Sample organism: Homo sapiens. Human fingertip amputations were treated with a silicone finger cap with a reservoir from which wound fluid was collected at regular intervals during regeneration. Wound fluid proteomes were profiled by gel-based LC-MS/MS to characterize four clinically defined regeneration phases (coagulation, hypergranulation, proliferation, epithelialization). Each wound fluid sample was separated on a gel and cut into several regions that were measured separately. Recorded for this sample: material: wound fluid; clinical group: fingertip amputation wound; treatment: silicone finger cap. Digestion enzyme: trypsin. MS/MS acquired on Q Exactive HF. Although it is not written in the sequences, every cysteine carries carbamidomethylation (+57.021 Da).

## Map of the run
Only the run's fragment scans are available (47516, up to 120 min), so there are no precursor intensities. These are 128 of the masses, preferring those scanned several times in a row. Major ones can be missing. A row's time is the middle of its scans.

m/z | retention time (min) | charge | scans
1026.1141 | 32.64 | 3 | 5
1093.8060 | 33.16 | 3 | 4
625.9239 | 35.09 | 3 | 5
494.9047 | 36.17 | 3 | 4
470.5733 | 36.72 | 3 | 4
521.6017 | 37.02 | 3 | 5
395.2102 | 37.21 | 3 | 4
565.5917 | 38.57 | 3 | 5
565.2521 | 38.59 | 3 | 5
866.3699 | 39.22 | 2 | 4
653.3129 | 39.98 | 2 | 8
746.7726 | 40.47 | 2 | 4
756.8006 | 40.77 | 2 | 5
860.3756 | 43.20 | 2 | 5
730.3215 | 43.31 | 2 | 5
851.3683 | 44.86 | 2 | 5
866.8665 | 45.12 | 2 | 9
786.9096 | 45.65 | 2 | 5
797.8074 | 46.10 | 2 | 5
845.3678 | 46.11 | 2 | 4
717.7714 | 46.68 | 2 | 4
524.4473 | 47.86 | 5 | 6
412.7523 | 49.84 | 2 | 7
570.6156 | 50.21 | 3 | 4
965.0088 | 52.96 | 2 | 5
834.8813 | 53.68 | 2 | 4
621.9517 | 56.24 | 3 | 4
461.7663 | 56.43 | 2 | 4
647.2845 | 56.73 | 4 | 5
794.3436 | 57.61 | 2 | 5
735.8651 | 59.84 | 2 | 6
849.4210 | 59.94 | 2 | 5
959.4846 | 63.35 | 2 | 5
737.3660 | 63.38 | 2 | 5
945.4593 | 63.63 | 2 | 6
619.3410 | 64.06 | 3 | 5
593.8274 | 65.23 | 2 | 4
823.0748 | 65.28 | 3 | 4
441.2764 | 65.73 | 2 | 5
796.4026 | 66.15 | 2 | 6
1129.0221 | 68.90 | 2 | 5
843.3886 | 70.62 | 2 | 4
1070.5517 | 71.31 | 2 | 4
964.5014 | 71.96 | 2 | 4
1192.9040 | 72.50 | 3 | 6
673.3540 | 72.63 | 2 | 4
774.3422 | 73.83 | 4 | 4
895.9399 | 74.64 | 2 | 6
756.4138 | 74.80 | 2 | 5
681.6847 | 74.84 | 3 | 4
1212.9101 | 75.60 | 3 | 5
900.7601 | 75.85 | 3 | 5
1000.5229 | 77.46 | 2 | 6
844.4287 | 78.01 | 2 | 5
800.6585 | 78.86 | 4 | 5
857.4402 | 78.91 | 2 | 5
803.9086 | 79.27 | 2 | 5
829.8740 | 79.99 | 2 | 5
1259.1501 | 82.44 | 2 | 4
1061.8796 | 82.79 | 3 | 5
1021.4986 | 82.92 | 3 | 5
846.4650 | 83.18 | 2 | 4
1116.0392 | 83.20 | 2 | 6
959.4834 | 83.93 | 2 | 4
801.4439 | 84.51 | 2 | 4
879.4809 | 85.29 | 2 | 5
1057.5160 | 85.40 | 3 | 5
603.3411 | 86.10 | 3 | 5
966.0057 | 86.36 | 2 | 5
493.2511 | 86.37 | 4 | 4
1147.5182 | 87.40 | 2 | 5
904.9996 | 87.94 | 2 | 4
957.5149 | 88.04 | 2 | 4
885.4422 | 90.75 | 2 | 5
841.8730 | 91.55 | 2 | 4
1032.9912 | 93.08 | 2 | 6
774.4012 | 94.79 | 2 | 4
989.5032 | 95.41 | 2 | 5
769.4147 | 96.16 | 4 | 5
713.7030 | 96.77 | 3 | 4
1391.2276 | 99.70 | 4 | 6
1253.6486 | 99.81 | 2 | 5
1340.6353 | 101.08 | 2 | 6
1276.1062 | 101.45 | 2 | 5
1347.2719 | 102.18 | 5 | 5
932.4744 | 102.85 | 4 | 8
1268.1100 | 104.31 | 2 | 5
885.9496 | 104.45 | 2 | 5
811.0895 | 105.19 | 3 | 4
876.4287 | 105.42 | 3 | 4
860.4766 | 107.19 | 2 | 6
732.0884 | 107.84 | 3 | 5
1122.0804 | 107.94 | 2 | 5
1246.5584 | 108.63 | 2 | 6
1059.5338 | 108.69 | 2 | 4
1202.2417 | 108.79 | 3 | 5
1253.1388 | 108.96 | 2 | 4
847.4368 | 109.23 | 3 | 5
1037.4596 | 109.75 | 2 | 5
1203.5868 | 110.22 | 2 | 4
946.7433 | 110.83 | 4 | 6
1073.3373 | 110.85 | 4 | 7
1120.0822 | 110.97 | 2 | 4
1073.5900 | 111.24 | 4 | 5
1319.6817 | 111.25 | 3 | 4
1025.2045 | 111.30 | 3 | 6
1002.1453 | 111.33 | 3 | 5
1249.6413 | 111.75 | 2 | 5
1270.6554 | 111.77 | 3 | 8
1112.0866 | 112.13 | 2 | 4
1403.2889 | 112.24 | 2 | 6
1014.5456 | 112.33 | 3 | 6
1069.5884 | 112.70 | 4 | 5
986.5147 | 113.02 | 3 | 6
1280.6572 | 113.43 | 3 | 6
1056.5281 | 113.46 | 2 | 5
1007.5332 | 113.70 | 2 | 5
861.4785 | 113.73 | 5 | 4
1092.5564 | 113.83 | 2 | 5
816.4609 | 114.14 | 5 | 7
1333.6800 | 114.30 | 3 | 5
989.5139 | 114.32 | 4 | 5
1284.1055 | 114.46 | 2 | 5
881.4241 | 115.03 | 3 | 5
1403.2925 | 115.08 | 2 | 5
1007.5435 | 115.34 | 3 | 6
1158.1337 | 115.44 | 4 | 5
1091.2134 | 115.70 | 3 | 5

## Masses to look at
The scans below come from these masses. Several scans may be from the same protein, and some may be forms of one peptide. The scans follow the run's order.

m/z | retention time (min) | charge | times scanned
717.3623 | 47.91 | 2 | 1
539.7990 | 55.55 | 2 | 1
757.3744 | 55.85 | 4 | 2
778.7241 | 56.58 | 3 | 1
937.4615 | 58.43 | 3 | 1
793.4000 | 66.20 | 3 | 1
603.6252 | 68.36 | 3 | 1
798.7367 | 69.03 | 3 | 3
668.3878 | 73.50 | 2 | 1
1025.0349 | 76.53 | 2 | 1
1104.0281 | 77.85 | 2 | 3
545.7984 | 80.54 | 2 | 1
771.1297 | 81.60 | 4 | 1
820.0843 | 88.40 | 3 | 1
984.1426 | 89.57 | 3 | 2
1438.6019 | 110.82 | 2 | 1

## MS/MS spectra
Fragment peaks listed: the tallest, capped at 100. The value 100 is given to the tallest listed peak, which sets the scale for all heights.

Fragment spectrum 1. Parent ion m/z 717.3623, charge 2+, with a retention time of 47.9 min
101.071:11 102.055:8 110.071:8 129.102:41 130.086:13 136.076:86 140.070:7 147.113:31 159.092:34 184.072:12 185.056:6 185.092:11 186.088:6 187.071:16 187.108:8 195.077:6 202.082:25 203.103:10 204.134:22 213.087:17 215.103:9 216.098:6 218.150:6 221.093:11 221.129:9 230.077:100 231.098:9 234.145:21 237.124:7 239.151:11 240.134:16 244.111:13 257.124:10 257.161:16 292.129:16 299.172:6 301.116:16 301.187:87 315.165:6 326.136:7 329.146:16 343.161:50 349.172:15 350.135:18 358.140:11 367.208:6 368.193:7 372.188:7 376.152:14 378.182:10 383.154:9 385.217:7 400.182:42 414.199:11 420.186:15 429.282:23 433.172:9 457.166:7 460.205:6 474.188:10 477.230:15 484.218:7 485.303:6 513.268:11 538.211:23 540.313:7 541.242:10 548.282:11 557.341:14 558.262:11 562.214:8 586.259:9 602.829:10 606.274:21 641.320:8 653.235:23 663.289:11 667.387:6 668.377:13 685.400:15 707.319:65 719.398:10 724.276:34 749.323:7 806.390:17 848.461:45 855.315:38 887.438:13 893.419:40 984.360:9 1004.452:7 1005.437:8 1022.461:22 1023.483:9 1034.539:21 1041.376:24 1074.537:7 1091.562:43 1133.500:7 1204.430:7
Proposed sequence: NDLGWYQQKPGK, confident
Peaks accounted for: {"101.071": "imm(Q)", "129.102": "y1-18", "130.086": "y1-17", "136.076": "imm(Y)", "147.113": "y1", "159.092": "imm(W)", "187.108": "y2-17", "202.082": "a2", "204.134": "y2", "230.077": "b2", "257.124": "QQ internal", "257.161": "QK internal", "292.129": "YQ internal", "301.187": "y3", "315.165": "a3", "326.136": "b3-17", "343.161": "b3", "372.188": "a4", "383.154": "b4-17", "385.217": "QQK internal", "400.182": "b4", "420.186": "YQQ internal", "429.282": "y4", "540.313": "y5-17", "548.282": "YQQK internal", "557.341": "y5", "558.262": "b9-18^2", "586.259": "b5", "602.829": "y10^2", "668.377": "y6-17", "685.400": "y6", "749.323": "b6", "848.461": "y7", "1005.437": "b8", "1034.539": "y8", "1074.537": "y9-17", "1091.562": "y9"}
Probable second peptide in the scan: ETYGEMADCCAK, charge 2, m/z 717.77; its peaks: y2 218.150, b2 231.098, y3 378.182, y4 538.211, y5 653.235, y6 724.276, y7 855.315, y8 984.360, y9 1041.376

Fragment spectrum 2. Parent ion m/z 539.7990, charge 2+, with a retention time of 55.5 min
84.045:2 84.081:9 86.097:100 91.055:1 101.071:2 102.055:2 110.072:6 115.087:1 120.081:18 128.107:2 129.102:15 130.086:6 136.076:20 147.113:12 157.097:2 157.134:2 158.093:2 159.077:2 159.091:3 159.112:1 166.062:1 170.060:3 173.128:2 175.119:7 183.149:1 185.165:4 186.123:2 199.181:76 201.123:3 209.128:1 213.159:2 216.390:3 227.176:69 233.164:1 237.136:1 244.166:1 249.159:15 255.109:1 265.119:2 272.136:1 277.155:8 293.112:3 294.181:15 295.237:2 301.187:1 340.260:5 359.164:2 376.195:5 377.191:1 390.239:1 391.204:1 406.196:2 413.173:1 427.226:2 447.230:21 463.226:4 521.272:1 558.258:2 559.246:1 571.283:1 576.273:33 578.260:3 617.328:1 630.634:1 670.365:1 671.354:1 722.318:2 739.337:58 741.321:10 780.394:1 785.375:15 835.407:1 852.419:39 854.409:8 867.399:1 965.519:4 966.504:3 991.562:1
Proposed sequence: unassigned

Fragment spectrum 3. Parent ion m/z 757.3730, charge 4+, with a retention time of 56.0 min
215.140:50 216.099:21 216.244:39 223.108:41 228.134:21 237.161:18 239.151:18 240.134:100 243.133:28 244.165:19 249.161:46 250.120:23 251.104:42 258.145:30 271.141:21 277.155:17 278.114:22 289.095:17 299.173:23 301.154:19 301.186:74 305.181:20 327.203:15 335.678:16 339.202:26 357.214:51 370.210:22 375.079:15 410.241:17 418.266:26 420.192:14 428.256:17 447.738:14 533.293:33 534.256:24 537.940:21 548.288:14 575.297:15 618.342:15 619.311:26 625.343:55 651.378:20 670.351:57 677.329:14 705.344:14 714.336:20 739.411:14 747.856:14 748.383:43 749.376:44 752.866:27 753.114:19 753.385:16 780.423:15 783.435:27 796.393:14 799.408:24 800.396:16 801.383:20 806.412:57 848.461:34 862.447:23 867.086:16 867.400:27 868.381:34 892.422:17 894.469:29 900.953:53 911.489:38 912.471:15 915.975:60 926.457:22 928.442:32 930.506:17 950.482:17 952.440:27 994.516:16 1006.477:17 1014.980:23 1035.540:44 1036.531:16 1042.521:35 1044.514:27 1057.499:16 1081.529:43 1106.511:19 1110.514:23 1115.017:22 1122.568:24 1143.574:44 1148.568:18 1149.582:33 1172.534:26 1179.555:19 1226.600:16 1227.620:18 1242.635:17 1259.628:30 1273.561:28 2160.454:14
Proposed sequence: EKVAQLEAQCQEPCKDTVQIHDITGK picked at isotope +1, possible or EKVAQLEAQ(+0.98)CQEPCKDTVQIHDITGK, unlikely
Peaks accounted for, assuming the first: {"240.134": "b2-18", "258.145": "b2", "299.173": "VAQ internal", "305.181": "y3", "335.678": "y6^2", "339.202": "b3-18", "357.214": "b3", "410.241": "b4-18", "418.266": "y4", "428.256": "b4", "447.738": "y8-17^2", "533.293": "y5", "537.940": "y14^3", "651.378": "b6-18", "670.351": "y6", "747.856": "b13-17^2", "749.376": "y13-17^2", "752.866": "precursor-17^4", "753.114": "precursor-17^4 13C", "780.423": "b7-18", "783.435": "y7", "806.412": "y14^2", "894.469": "y8-17", "911.489": "y8", "926.457": "y16-17^2", "1006.477": "y17-17^2", "1014.980": "y17^2", "1226.600": "y21-18^2"}

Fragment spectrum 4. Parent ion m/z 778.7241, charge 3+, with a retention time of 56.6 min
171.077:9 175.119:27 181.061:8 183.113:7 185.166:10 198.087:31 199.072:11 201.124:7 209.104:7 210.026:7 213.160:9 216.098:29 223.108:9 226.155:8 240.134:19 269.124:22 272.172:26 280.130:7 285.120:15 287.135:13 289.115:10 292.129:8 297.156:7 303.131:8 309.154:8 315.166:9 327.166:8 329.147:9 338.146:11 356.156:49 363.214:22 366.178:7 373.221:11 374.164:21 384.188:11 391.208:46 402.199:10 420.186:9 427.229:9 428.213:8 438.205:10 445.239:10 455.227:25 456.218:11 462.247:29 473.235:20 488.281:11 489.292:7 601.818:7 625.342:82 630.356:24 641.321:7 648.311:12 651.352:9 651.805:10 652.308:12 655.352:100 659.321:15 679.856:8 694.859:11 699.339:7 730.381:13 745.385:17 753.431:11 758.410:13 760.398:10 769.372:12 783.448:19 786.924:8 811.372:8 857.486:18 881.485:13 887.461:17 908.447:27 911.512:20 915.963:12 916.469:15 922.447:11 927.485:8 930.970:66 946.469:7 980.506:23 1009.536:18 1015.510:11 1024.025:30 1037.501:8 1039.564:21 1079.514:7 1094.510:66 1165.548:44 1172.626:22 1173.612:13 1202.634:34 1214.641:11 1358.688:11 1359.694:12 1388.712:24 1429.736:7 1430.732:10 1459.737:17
Proposed sequence: unidentified

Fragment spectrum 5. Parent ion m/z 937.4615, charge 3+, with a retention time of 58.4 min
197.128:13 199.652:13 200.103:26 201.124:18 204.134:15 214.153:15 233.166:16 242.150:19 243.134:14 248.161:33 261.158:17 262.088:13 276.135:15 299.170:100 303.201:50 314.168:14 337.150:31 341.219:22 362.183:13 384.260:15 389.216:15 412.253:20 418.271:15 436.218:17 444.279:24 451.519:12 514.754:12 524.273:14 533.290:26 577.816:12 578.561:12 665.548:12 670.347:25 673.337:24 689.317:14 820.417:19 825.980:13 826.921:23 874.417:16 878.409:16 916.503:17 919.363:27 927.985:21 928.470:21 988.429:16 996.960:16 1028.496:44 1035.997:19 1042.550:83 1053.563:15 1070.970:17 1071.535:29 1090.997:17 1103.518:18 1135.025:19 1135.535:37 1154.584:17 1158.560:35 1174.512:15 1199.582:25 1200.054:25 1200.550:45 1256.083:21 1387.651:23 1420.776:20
Proposed sequence: VAQLEAQCQEPCK(+42.05)DTVQIHDITGK, unlikely
Peaks accounted for: {"201.124": "y4-17^2", "204.134": "y2", "299.170": "b3", "314.168": "LEA internal", "341.219": "VQI internal", "384.260": "a4", "412.253": "b4", "524.273": "b5-17", "533.290": "y5", "670.347": "y6", "1035.997": "y17^2", "1135.535": "y19^2", "1200.054": "y20^2", "1200.550": "y20^2 13C"}

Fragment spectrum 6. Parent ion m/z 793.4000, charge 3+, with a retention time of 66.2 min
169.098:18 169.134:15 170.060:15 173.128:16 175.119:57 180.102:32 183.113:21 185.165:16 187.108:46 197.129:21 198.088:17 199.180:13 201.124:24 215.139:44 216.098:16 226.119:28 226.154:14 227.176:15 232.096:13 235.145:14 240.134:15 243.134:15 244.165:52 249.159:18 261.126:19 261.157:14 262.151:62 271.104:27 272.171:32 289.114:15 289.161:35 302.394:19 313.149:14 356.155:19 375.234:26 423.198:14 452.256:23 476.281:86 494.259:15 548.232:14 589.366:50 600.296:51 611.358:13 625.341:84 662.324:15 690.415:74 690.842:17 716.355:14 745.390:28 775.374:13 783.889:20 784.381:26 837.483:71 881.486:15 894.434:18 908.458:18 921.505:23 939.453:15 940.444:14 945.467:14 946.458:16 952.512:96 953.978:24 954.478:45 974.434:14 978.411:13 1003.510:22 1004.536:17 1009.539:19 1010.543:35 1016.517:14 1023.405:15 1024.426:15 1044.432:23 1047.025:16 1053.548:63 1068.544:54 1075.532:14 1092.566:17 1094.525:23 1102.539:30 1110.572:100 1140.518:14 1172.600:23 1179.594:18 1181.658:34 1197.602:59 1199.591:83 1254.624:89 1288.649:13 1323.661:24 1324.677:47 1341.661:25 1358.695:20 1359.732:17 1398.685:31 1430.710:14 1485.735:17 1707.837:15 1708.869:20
Proposed sequence: (+26.02)-ASQSVSSYLAWYQQKPGQAPR, unlikely
Peaks accounted for: {"175.119": "y1", "272.171": "y2", "313.149": "b3", "625.341": "y6", "881.486": "y8", "945.467": "b17-18^2", "1102.539": "b20^2", "1341.661": "y11-17", "1358.695": "y11"}

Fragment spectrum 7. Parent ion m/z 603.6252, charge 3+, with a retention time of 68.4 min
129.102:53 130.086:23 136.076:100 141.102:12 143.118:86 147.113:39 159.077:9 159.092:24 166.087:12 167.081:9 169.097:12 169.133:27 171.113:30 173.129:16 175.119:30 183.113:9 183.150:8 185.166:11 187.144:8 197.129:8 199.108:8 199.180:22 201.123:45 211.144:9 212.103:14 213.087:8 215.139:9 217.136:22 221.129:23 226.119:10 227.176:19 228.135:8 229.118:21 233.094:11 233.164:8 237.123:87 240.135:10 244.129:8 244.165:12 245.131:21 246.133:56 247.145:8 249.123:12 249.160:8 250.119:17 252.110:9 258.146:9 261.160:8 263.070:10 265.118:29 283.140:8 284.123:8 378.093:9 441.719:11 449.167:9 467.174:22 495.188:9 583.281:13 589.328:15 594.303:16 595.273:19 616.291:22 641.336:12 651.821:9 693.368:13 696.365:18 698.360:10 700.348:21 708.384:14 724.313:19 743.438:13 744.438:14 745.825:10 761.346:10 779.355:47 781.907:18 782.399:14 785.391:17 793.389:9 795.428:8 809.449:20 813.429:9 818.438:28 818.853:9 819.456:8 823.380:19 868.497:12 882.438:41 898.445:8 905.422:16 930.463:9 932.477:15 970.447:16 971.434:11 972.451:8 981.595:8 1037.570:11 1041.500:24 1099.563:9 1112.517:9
Proposed sequence: KDDVTGYFPSM(+15.99)YLQK picked at isotope +1, confident
Peaks accounted for: {"129.102": "y1-18", "130.086": "y1-17", "136.076": "imm(Y)", "147.113": "y1", "226.119": "b2-18", "244.129": "b2", "258.146": "y2-17", "441.719": "y7^2", "616.291": "b6", "698.360": "y5", "761.346": "b7-18", "779.355": "b7", "785.391": "y6", "818.438": "y7-64", "882.438": "y7"}

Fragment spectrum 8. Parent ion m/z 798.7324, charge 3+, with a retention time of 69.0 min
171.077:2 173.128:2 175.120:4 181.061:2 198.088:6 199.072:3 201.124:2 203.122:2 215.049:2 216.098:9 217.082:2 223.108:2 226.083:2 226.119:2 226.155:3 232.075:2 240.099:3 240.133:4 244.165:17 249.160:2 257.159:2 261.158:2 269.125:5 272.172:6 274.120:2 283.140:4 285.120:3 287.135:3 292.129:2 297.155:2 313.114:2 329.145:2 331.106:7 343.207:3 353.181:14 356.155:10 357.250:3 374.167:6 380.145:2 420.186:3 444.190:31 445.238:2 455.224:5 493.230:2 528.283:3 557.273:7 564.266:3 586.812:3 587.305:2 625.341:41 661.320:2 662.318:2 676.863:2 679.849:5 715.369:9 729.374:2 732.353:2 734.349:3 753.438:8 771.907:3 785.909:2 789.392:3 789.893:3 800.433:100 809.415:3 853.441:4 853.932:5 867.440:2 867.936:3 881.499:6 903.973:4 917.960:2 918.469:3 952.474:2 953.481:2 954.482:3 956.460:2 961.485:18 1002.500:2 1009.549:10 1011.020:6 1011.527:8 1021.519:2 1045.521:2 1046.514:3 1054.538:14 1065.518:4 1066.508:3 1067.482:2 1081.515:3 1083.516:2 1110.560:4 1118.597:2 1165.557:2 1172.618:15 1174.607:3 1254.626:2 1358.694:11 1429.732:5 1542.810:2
Proposed sequence: not identified

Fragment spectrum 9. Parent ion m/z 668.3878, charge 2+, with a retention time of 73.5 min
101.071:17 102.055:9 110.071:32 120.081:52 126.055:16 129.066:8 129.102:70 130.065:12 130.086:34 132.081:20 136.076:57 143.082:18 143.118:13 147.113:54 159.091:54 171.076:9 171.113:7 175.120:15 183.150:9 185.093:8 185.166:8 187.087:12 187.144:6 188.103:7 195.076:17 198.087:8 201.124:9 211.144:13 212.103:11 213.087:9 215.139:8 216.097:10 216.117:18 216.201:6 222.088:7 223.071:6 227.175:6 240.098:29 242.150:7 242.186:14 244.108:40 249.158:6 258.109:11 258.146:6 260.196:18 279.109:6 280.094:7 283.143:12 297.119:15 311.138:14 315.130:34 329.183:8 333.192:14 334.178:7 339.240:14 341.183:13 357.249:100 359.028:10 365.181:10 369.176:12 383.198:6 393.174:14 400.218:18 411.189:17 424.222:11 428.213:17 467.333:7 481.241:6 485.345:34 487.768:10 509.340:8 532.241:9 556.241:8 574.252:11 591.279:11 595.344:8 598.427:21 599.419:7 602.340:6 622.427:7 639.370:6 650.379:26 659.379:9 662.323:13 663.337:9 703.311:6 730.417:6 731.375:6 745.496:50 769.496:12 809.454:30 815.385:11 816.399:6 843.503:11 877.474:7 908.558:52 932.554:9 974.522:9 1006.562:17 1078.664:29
Proposed sequence: (+42.01)-QSGLYFIKPLK, probable
Peaks accounted for: {"101.071": "imm(Q)", "120.081": "imm(F)", "129.102": "y1-18", "130.086": "y1-17", "136.076": "imm(Y)", "143.082": "a1", "143.118": "GL-28 internal", "147.113": "y1", "171.076": "b1", "171.113": "GL internal", "183.150": "PL-28 internal", "211.144": "PL internal", "240.098": "b2-18", "242.186": "y2-18", "258.109": "b2", "258.146": "SGL internal", "260.196": "y2", "283.143": "YF-28 internal", "297.119": "b3-18", "311.138": "YF internal", "315.130": "b3", "334.178": "GLY internal", "339.240": "y3-18", "357.249": "y3", "400.218": "a4", "411.189": "b4-17", "424.222": "LYF internal", "428.213": "b4", "467.333": "y4-18", "481.241": "GLYF internal", "485.345": "y4", "574.252": "b5-17", "591.279": "b5", "598.427": "y5", "659.379": "precursor-18^2", "745.496": "y6", "908.558": "y7", "1078.664": "y9"}

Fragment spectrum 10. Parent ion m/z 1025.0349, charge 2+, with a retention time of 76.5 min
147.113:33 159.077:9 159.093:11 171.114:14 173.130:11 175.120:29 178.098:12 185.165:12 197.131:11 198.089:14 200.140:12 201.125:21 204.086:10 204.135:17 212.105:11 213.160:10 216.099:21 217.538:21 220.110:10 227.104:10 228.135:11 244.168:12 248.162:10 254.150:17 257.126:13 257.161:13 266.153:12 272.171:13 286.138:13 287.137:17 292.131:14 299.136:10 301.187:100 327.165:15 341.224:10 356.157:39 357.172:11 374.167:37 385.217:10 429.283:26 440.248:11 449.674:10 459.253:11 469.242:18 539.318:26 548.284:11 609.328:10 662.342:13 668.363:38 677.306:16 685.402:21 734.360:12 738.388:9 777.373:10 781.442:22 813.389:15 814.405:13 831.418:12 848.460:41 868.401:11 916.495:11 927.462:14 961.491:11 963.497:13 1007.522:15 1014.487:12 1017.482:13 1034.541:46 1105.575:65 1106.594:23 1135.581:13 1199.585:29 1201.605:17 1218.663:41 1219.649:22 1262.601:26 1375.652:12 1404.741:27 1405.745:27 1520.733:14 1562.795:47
Proposed sequence: ASQGIRNDLGWYQQKPGK picked at isotope +3, likely or ASQGIRN(+0.98)DLGWYQQKPGK picked at isotope +2, unlikely
Peaks accounted for, assuming the first: {"147.113": "y1", "159.077": "b2", "159.093": "imm(W)", "204.135": "y2", "286.138": "DLG internal", "287.137": "b3", "301.187": "y3", "429.283": "y4", "469.242": "b9-18^2", "548.284": "YQQK internal", "685.402": "y6", "848.460": "y7", "1034.541": "y8"}

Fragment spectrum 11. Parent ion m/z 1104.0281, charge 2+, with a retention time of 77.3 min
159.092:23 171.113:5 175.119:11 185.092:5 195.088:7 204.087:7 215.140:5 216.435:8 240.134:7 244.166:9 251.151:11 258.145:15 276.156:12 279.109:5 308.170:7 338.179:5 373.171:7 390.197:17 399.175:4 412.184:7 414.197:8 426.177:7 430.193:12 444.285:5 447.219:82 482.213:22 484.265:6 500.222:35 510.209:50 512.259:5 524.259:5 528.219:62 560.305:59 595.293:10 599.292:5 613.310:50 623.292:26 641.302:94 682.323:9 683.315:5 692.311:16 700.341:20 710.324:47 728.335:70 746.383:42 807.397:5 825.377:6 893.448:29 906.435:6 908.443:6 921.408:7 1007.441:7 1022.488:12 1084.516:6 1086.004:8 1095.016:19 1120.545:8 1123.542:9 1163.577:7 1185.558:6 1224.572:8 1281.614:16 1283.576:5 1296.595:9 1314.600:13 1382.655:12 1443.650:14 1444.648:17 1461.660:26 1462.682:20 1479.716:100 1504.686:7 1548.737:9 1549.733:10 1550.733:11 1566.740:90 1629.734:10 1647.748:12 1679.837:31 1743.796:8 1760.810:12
Proposed sequence: EGFGHLSPTGTTEFWLGNEK, confident
Peaks accounted for: {"159.092": "imm(W)", "171.113": "LG internal", "185.092": "SP internal", "195.088": "GH internal", "251.151": "HL internal", "258.145": "y2-18", "276.156": "y2", "308.170": "GHL internal", "338.179": "HLS internal", "373.171": "y3-17", "390.197": "y3", "399.175": "GFGH internal", "414.197": "LGNE internal", "430.193": "y4-17", "447.219": "y4", "500.222": "a5", "510.209": "b5-18", "528.219": "b5", "560.305": "y5", "613.310": "a6", "623.292": "b6-18", "641.302": "b6", "683.315": "y12-17^2", "700.341": "a7", "710.324": "b7-18", "728.335": "b7", "746.383": "y6", "825.377": "b8", "893.448": "y7", "908.443": "b9-18", "1022.488": "y8", "1084.516": "b11", "1095.016": "precursor-18^2", "1123.542": "y9", "1185.558": "b12", "1224.572": "y10", "1281.614": "y11", "1296.595": "b13-18", "1314.600": "b13", "1382.655": "y12", "1443.650": "b14-18", "1444.648": "b14-18 13C", "1461.660": "b14", "1462.682": "y13-17", "1479.716": "y13", "1548.737": "y14-18", "1549.733": "y14-17", "1550.733": "y14-17 13C", "1566.740": "y14", "1629.734": "b15-18", "1647.748": "b15", "1679.837": "y15", "1760.810": "b16"}

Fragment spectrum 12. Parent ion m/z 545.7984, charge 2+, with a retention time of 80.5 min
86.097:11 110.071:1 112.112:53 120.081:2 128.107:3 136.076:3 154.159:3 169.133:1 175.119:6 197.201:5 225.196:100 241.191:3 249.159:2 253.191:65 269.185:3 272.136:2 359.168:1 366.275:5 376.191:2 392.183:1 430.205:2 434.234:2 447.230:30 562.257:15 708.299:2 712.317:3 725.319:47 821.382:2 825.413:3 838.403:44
Proposed sequence: (+26.02)-LLIYDASNR, probable
Peaks accounted for: {"86.097": "imm(L/I)", "112.112": "a1", "136.076": "imm(Y)", "175.119": "y1", "225.196": "a2", "253.191": "b2", "272.136": "y2-17", "359.168": "y3-17", "366.275": "b3", "376.191": "y3", "392.183": "IYD internal", "430.205": "y4-17", "447.230": "y4", "562.257": "y5", "708.299": "y6-17", "725.319": "y6", "821.382": "y7-17", "838.403": "y7"}

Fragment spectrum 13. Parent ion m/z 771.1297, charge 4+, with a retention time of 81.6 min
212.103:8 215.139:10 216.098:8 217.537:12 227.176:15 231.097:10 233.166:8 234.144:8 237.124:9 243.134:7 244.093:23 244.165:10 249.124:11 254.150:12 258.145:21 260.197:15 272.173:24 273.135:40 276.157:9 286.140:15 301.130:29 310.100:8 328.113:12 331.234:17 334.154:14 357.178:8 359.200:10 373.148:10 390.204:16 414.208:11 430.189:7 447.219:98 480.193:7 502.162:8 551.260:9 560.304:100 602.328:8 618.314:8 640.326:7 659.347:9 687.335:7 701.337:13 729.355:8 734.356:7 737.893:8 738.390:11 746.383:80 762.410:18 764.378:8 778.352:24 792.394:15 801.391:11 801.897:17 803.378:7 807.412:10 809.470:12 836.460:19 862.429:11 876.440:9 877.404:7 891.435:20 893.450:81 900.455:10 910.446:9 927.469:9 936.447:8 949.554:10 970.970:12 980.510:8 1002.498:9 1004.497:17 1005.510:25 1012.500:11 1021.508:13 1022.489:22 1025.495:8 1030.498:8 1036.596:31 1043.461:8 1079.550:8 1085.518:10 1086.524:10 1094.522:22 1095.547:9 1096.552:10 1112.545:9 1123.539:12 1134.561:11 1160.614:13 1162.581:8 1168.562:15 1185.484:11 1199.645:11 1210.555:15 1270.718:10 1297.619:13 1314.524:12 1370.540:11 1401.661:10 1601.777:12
Proposed sequence: NWIQYK(+42.01)EGFGHLSPTGTTEFWLGNEK, unlikely
Peaks accounted for: {"216.098": "NE-28 internal", "231.097": "TE internal", "244.093": "NE internal", "258.145": "y2-18", "273.135": "a2", "276.157": "y2", "286.140": "SPT internal", "301.130": "b2", "334.154": "FW internal", "357.178": "K(+42.01)EG internal", "390.204": "y3", "414.208": "b3", "430.189": "y4-17", "447.219": "y4", "560.304": "y5", "687.335": "b18^3", "729.355": "y6-17", "746.383": "y6", "801.897": "b13^2", "876.440": "y7-17", "893.450": "y7", "970.970": "b17-18^2", "1002.498": "y18-17^2", "1004.497": "b7", "1021.508": "b18-18^2", "1022.489": "y8", "1030.498": "b18^2", "1086.524": "b19-17^2", "1123.539": "y9", "1168.562": "b20^2"}

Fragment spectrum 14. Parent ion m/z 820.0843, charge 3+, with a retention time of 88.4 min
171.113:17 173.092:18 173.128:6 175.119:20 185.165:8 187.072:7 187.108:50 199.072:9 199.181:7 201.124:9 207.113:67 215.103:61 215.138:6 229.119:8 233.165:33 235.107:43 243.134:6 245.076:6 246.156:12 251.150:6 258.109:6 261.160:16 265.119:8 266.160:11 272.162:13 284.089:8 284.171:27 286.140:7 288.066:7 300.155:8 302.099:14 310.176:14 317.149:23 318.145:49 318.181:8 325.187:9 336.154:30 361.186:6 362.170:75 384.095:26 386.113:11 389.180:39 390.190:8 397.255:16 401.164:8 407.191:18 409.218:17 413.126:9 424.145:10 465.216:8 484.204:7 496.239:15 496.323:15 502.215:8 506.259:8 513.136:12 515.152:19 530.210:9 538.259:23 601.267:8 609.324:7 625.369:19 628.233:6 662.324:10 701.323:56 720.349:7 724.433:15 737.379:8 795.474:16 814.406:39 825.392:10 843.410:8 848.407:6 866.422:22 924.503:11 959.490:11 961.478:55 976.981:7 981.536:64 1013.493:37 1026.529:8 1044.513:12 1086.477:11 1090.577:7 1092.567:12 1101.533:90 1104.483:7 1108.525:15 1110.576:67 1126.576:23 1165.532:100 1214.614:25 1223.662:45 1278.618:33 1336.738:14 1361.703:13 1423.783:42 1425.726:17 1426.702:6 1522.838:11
Proposed sequence: AYTAVEGDEVSLLEGEAVEVIHK, confident
Peaks accounted for: {"207.113": "a2", "235.107": "b2", "258.109": "GEA internal", "266.160": "y2-18", "272.162": "TAV internal", "284.089": "EGD-18 internal", "284.171": "y2", "286.140": "VEG internal", "300.155": "AVE internal", "302.099": "EGD internal", "318.145": "b3-18", "336.154": "b3", "389.180": "b4-18", "397.255": "y3", "401.164": "VEGD internal", "407.191": "b4", "496.323": "y4", "506.259": "b5", "625.369": "y5", "724.433": "y6", "795.474": "y7", "814.406": "precursor-17^3", "924.503": "y8", "976.981": "y18^2", "981.536": "y9", "1026.529": "y19^2", "1092.567": "y10-18", "1104.483": "b11-18", "1110.576": "y10", "1223.662": "y11", "1336.738": "y12", "1423.783": "y13", "1522.838": "y14"}

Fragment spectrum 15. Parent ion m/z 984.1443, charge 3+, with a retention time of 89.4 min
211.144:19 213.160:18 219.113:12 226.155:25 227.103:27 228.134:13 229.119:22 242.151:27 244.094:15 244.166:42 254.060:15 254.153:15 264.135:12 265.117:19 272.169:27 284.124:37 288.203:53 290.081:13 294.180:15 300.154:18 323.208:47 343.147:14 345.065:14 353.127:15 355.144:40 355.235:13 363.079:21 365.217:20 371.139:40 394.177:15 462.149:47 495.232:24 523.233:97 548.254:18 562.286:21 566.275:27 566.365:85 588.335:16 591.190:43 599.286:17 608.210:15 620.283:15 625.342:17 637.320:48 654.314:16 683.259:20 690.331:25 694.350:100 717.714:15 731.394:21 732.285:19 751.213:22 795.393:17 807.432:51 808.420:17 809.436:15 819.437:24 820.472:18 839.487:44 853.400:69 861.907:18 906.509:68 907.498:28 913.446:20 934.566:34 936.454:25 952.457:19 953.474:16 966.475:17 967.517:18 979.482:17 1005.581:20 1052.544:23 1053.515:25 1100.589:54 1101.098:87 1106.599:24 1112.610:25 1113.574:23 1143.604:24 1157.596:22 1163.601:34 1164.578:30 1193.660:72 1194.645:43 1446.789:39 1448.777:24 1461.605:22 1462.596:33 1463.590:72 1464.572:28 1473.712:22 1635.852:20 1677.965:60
Proposed sequence: (+42.01)-CCVECPPCPAPPVAGPSVFLFPPKPK, possible
Peaks accounted for: {"226.155": "y2-18", "244.166": "y2", "345.065": "b2-18", "355.235": "y3-17", "363.079": "b2", "462.149": "b3", "566.365": "y5", "591.190": "b4", "751.213": "b5", "839.487": "y16^2", "1100.589": "y21^2", "1101.098": "y21^2 13C", "1677.965": "y16"}

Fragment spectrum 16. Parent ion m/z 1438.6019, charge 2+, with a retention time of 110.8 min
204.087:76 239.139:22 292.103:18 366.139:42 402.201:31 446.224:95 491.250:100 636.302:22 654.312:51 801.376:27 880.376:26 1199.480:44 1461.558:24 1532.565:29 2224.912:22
Proposed sequence: (+42.01)-LTYAYFAGGDAGDAFDGFDFGDDPSDK, possible
Peaks accounted for: {"239.139": "b2-18", "402.201": "b3-18", "446.224": "y4", "491.250": "b4", "636.302": "b5-18", "654.312": "b5", "801.376": "b6", "880.376": "y8", "1199.480": "y11", "1461.558": "y13"}

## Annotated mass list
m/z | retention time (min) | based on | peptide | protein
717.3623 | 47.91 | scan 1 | NDLGWYQQKPGK | IGKV1-6 (or a close relative)
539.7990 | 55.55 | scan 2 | no label | -
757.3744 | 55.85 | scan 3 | EKVAQLEAQCQEPCKDTVQIHDITGK picked at isotope +1 (uncertain) | FGG
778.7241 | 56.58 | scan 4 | no label | -
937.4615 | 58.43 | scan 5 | VAQLEAQCQEPCK(+42.05)DTVQIHDITGK (only a guess) | FGG, if the peptide is right
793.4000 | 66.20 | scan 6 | (+26.02)-ASQSVSSYLAWYQQKPGQAPR (only a guess) | IGKV3-11 (or a close relative), if the peptide is right
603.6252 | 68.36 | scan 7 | KDDVTGYFPSM(+15.99)YLQK picked at isotope +1 | NCF1 (or a close relative)
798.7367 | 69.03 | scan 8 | no label | -
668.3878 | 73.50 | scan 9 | (+42.01)-QSGLYFIKPLK | FGG
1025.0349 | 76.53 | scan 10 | ASQGIRNDLGWYQQKPGK picked at isotope +3 (uncertain) | IGKV1-6 (or a close relative)
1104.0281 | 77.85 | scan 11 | EGFGHLSPTGTTEFWLGNEK | FGG
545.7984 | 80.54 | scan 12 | (+26.02)-LLIYDASNR | IGKV3-11 (or a close relative)
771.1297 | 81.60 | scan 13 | NWIQYK(+42.01)EGFGHLSPTGTTEFWLGNEK (only a guess) | FGG, if the peptide is right
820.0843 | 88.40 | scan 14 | AYTAVEGDEVSLLEGEAVEVIHK | NCF1 (or a close relative)
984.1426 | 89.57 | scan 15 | (+42.01)-CCVECPPCPAPPVAGPSVFLFPPKPK (only a guess) | IGHG2, if the peptide is right
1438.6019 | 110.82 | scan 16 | (+42.01)-LTYAYFAGGDAGDAFDGFDFGDDPSDK (only a guess) | FGG, if the peptide is right

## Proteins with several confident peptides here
- Scans 1 and 10: 2 peptides of Immunoglobulin kappa variable 1-6 (IGKV1-6, A0A0C4DH72). These scans cover residues 47-64 of its 117 residues. Each could also come from a close relative.
- Scans 3, 9 and 11: 3 peptides of Fibrinogen gamma chain (FGG, P02679). These scans cover residues 152-177, 189-199 and 239-258 of its 453 residues. Scans 5, 13 and 16 may belong here too.
- Scans 7 and 14: 2 peptides of Neutrophil cytosol factor 1 (NCF1, P14598). These scans cover residues 236-258 and 268-282 of its 390 residues. Each could also come from a close relative.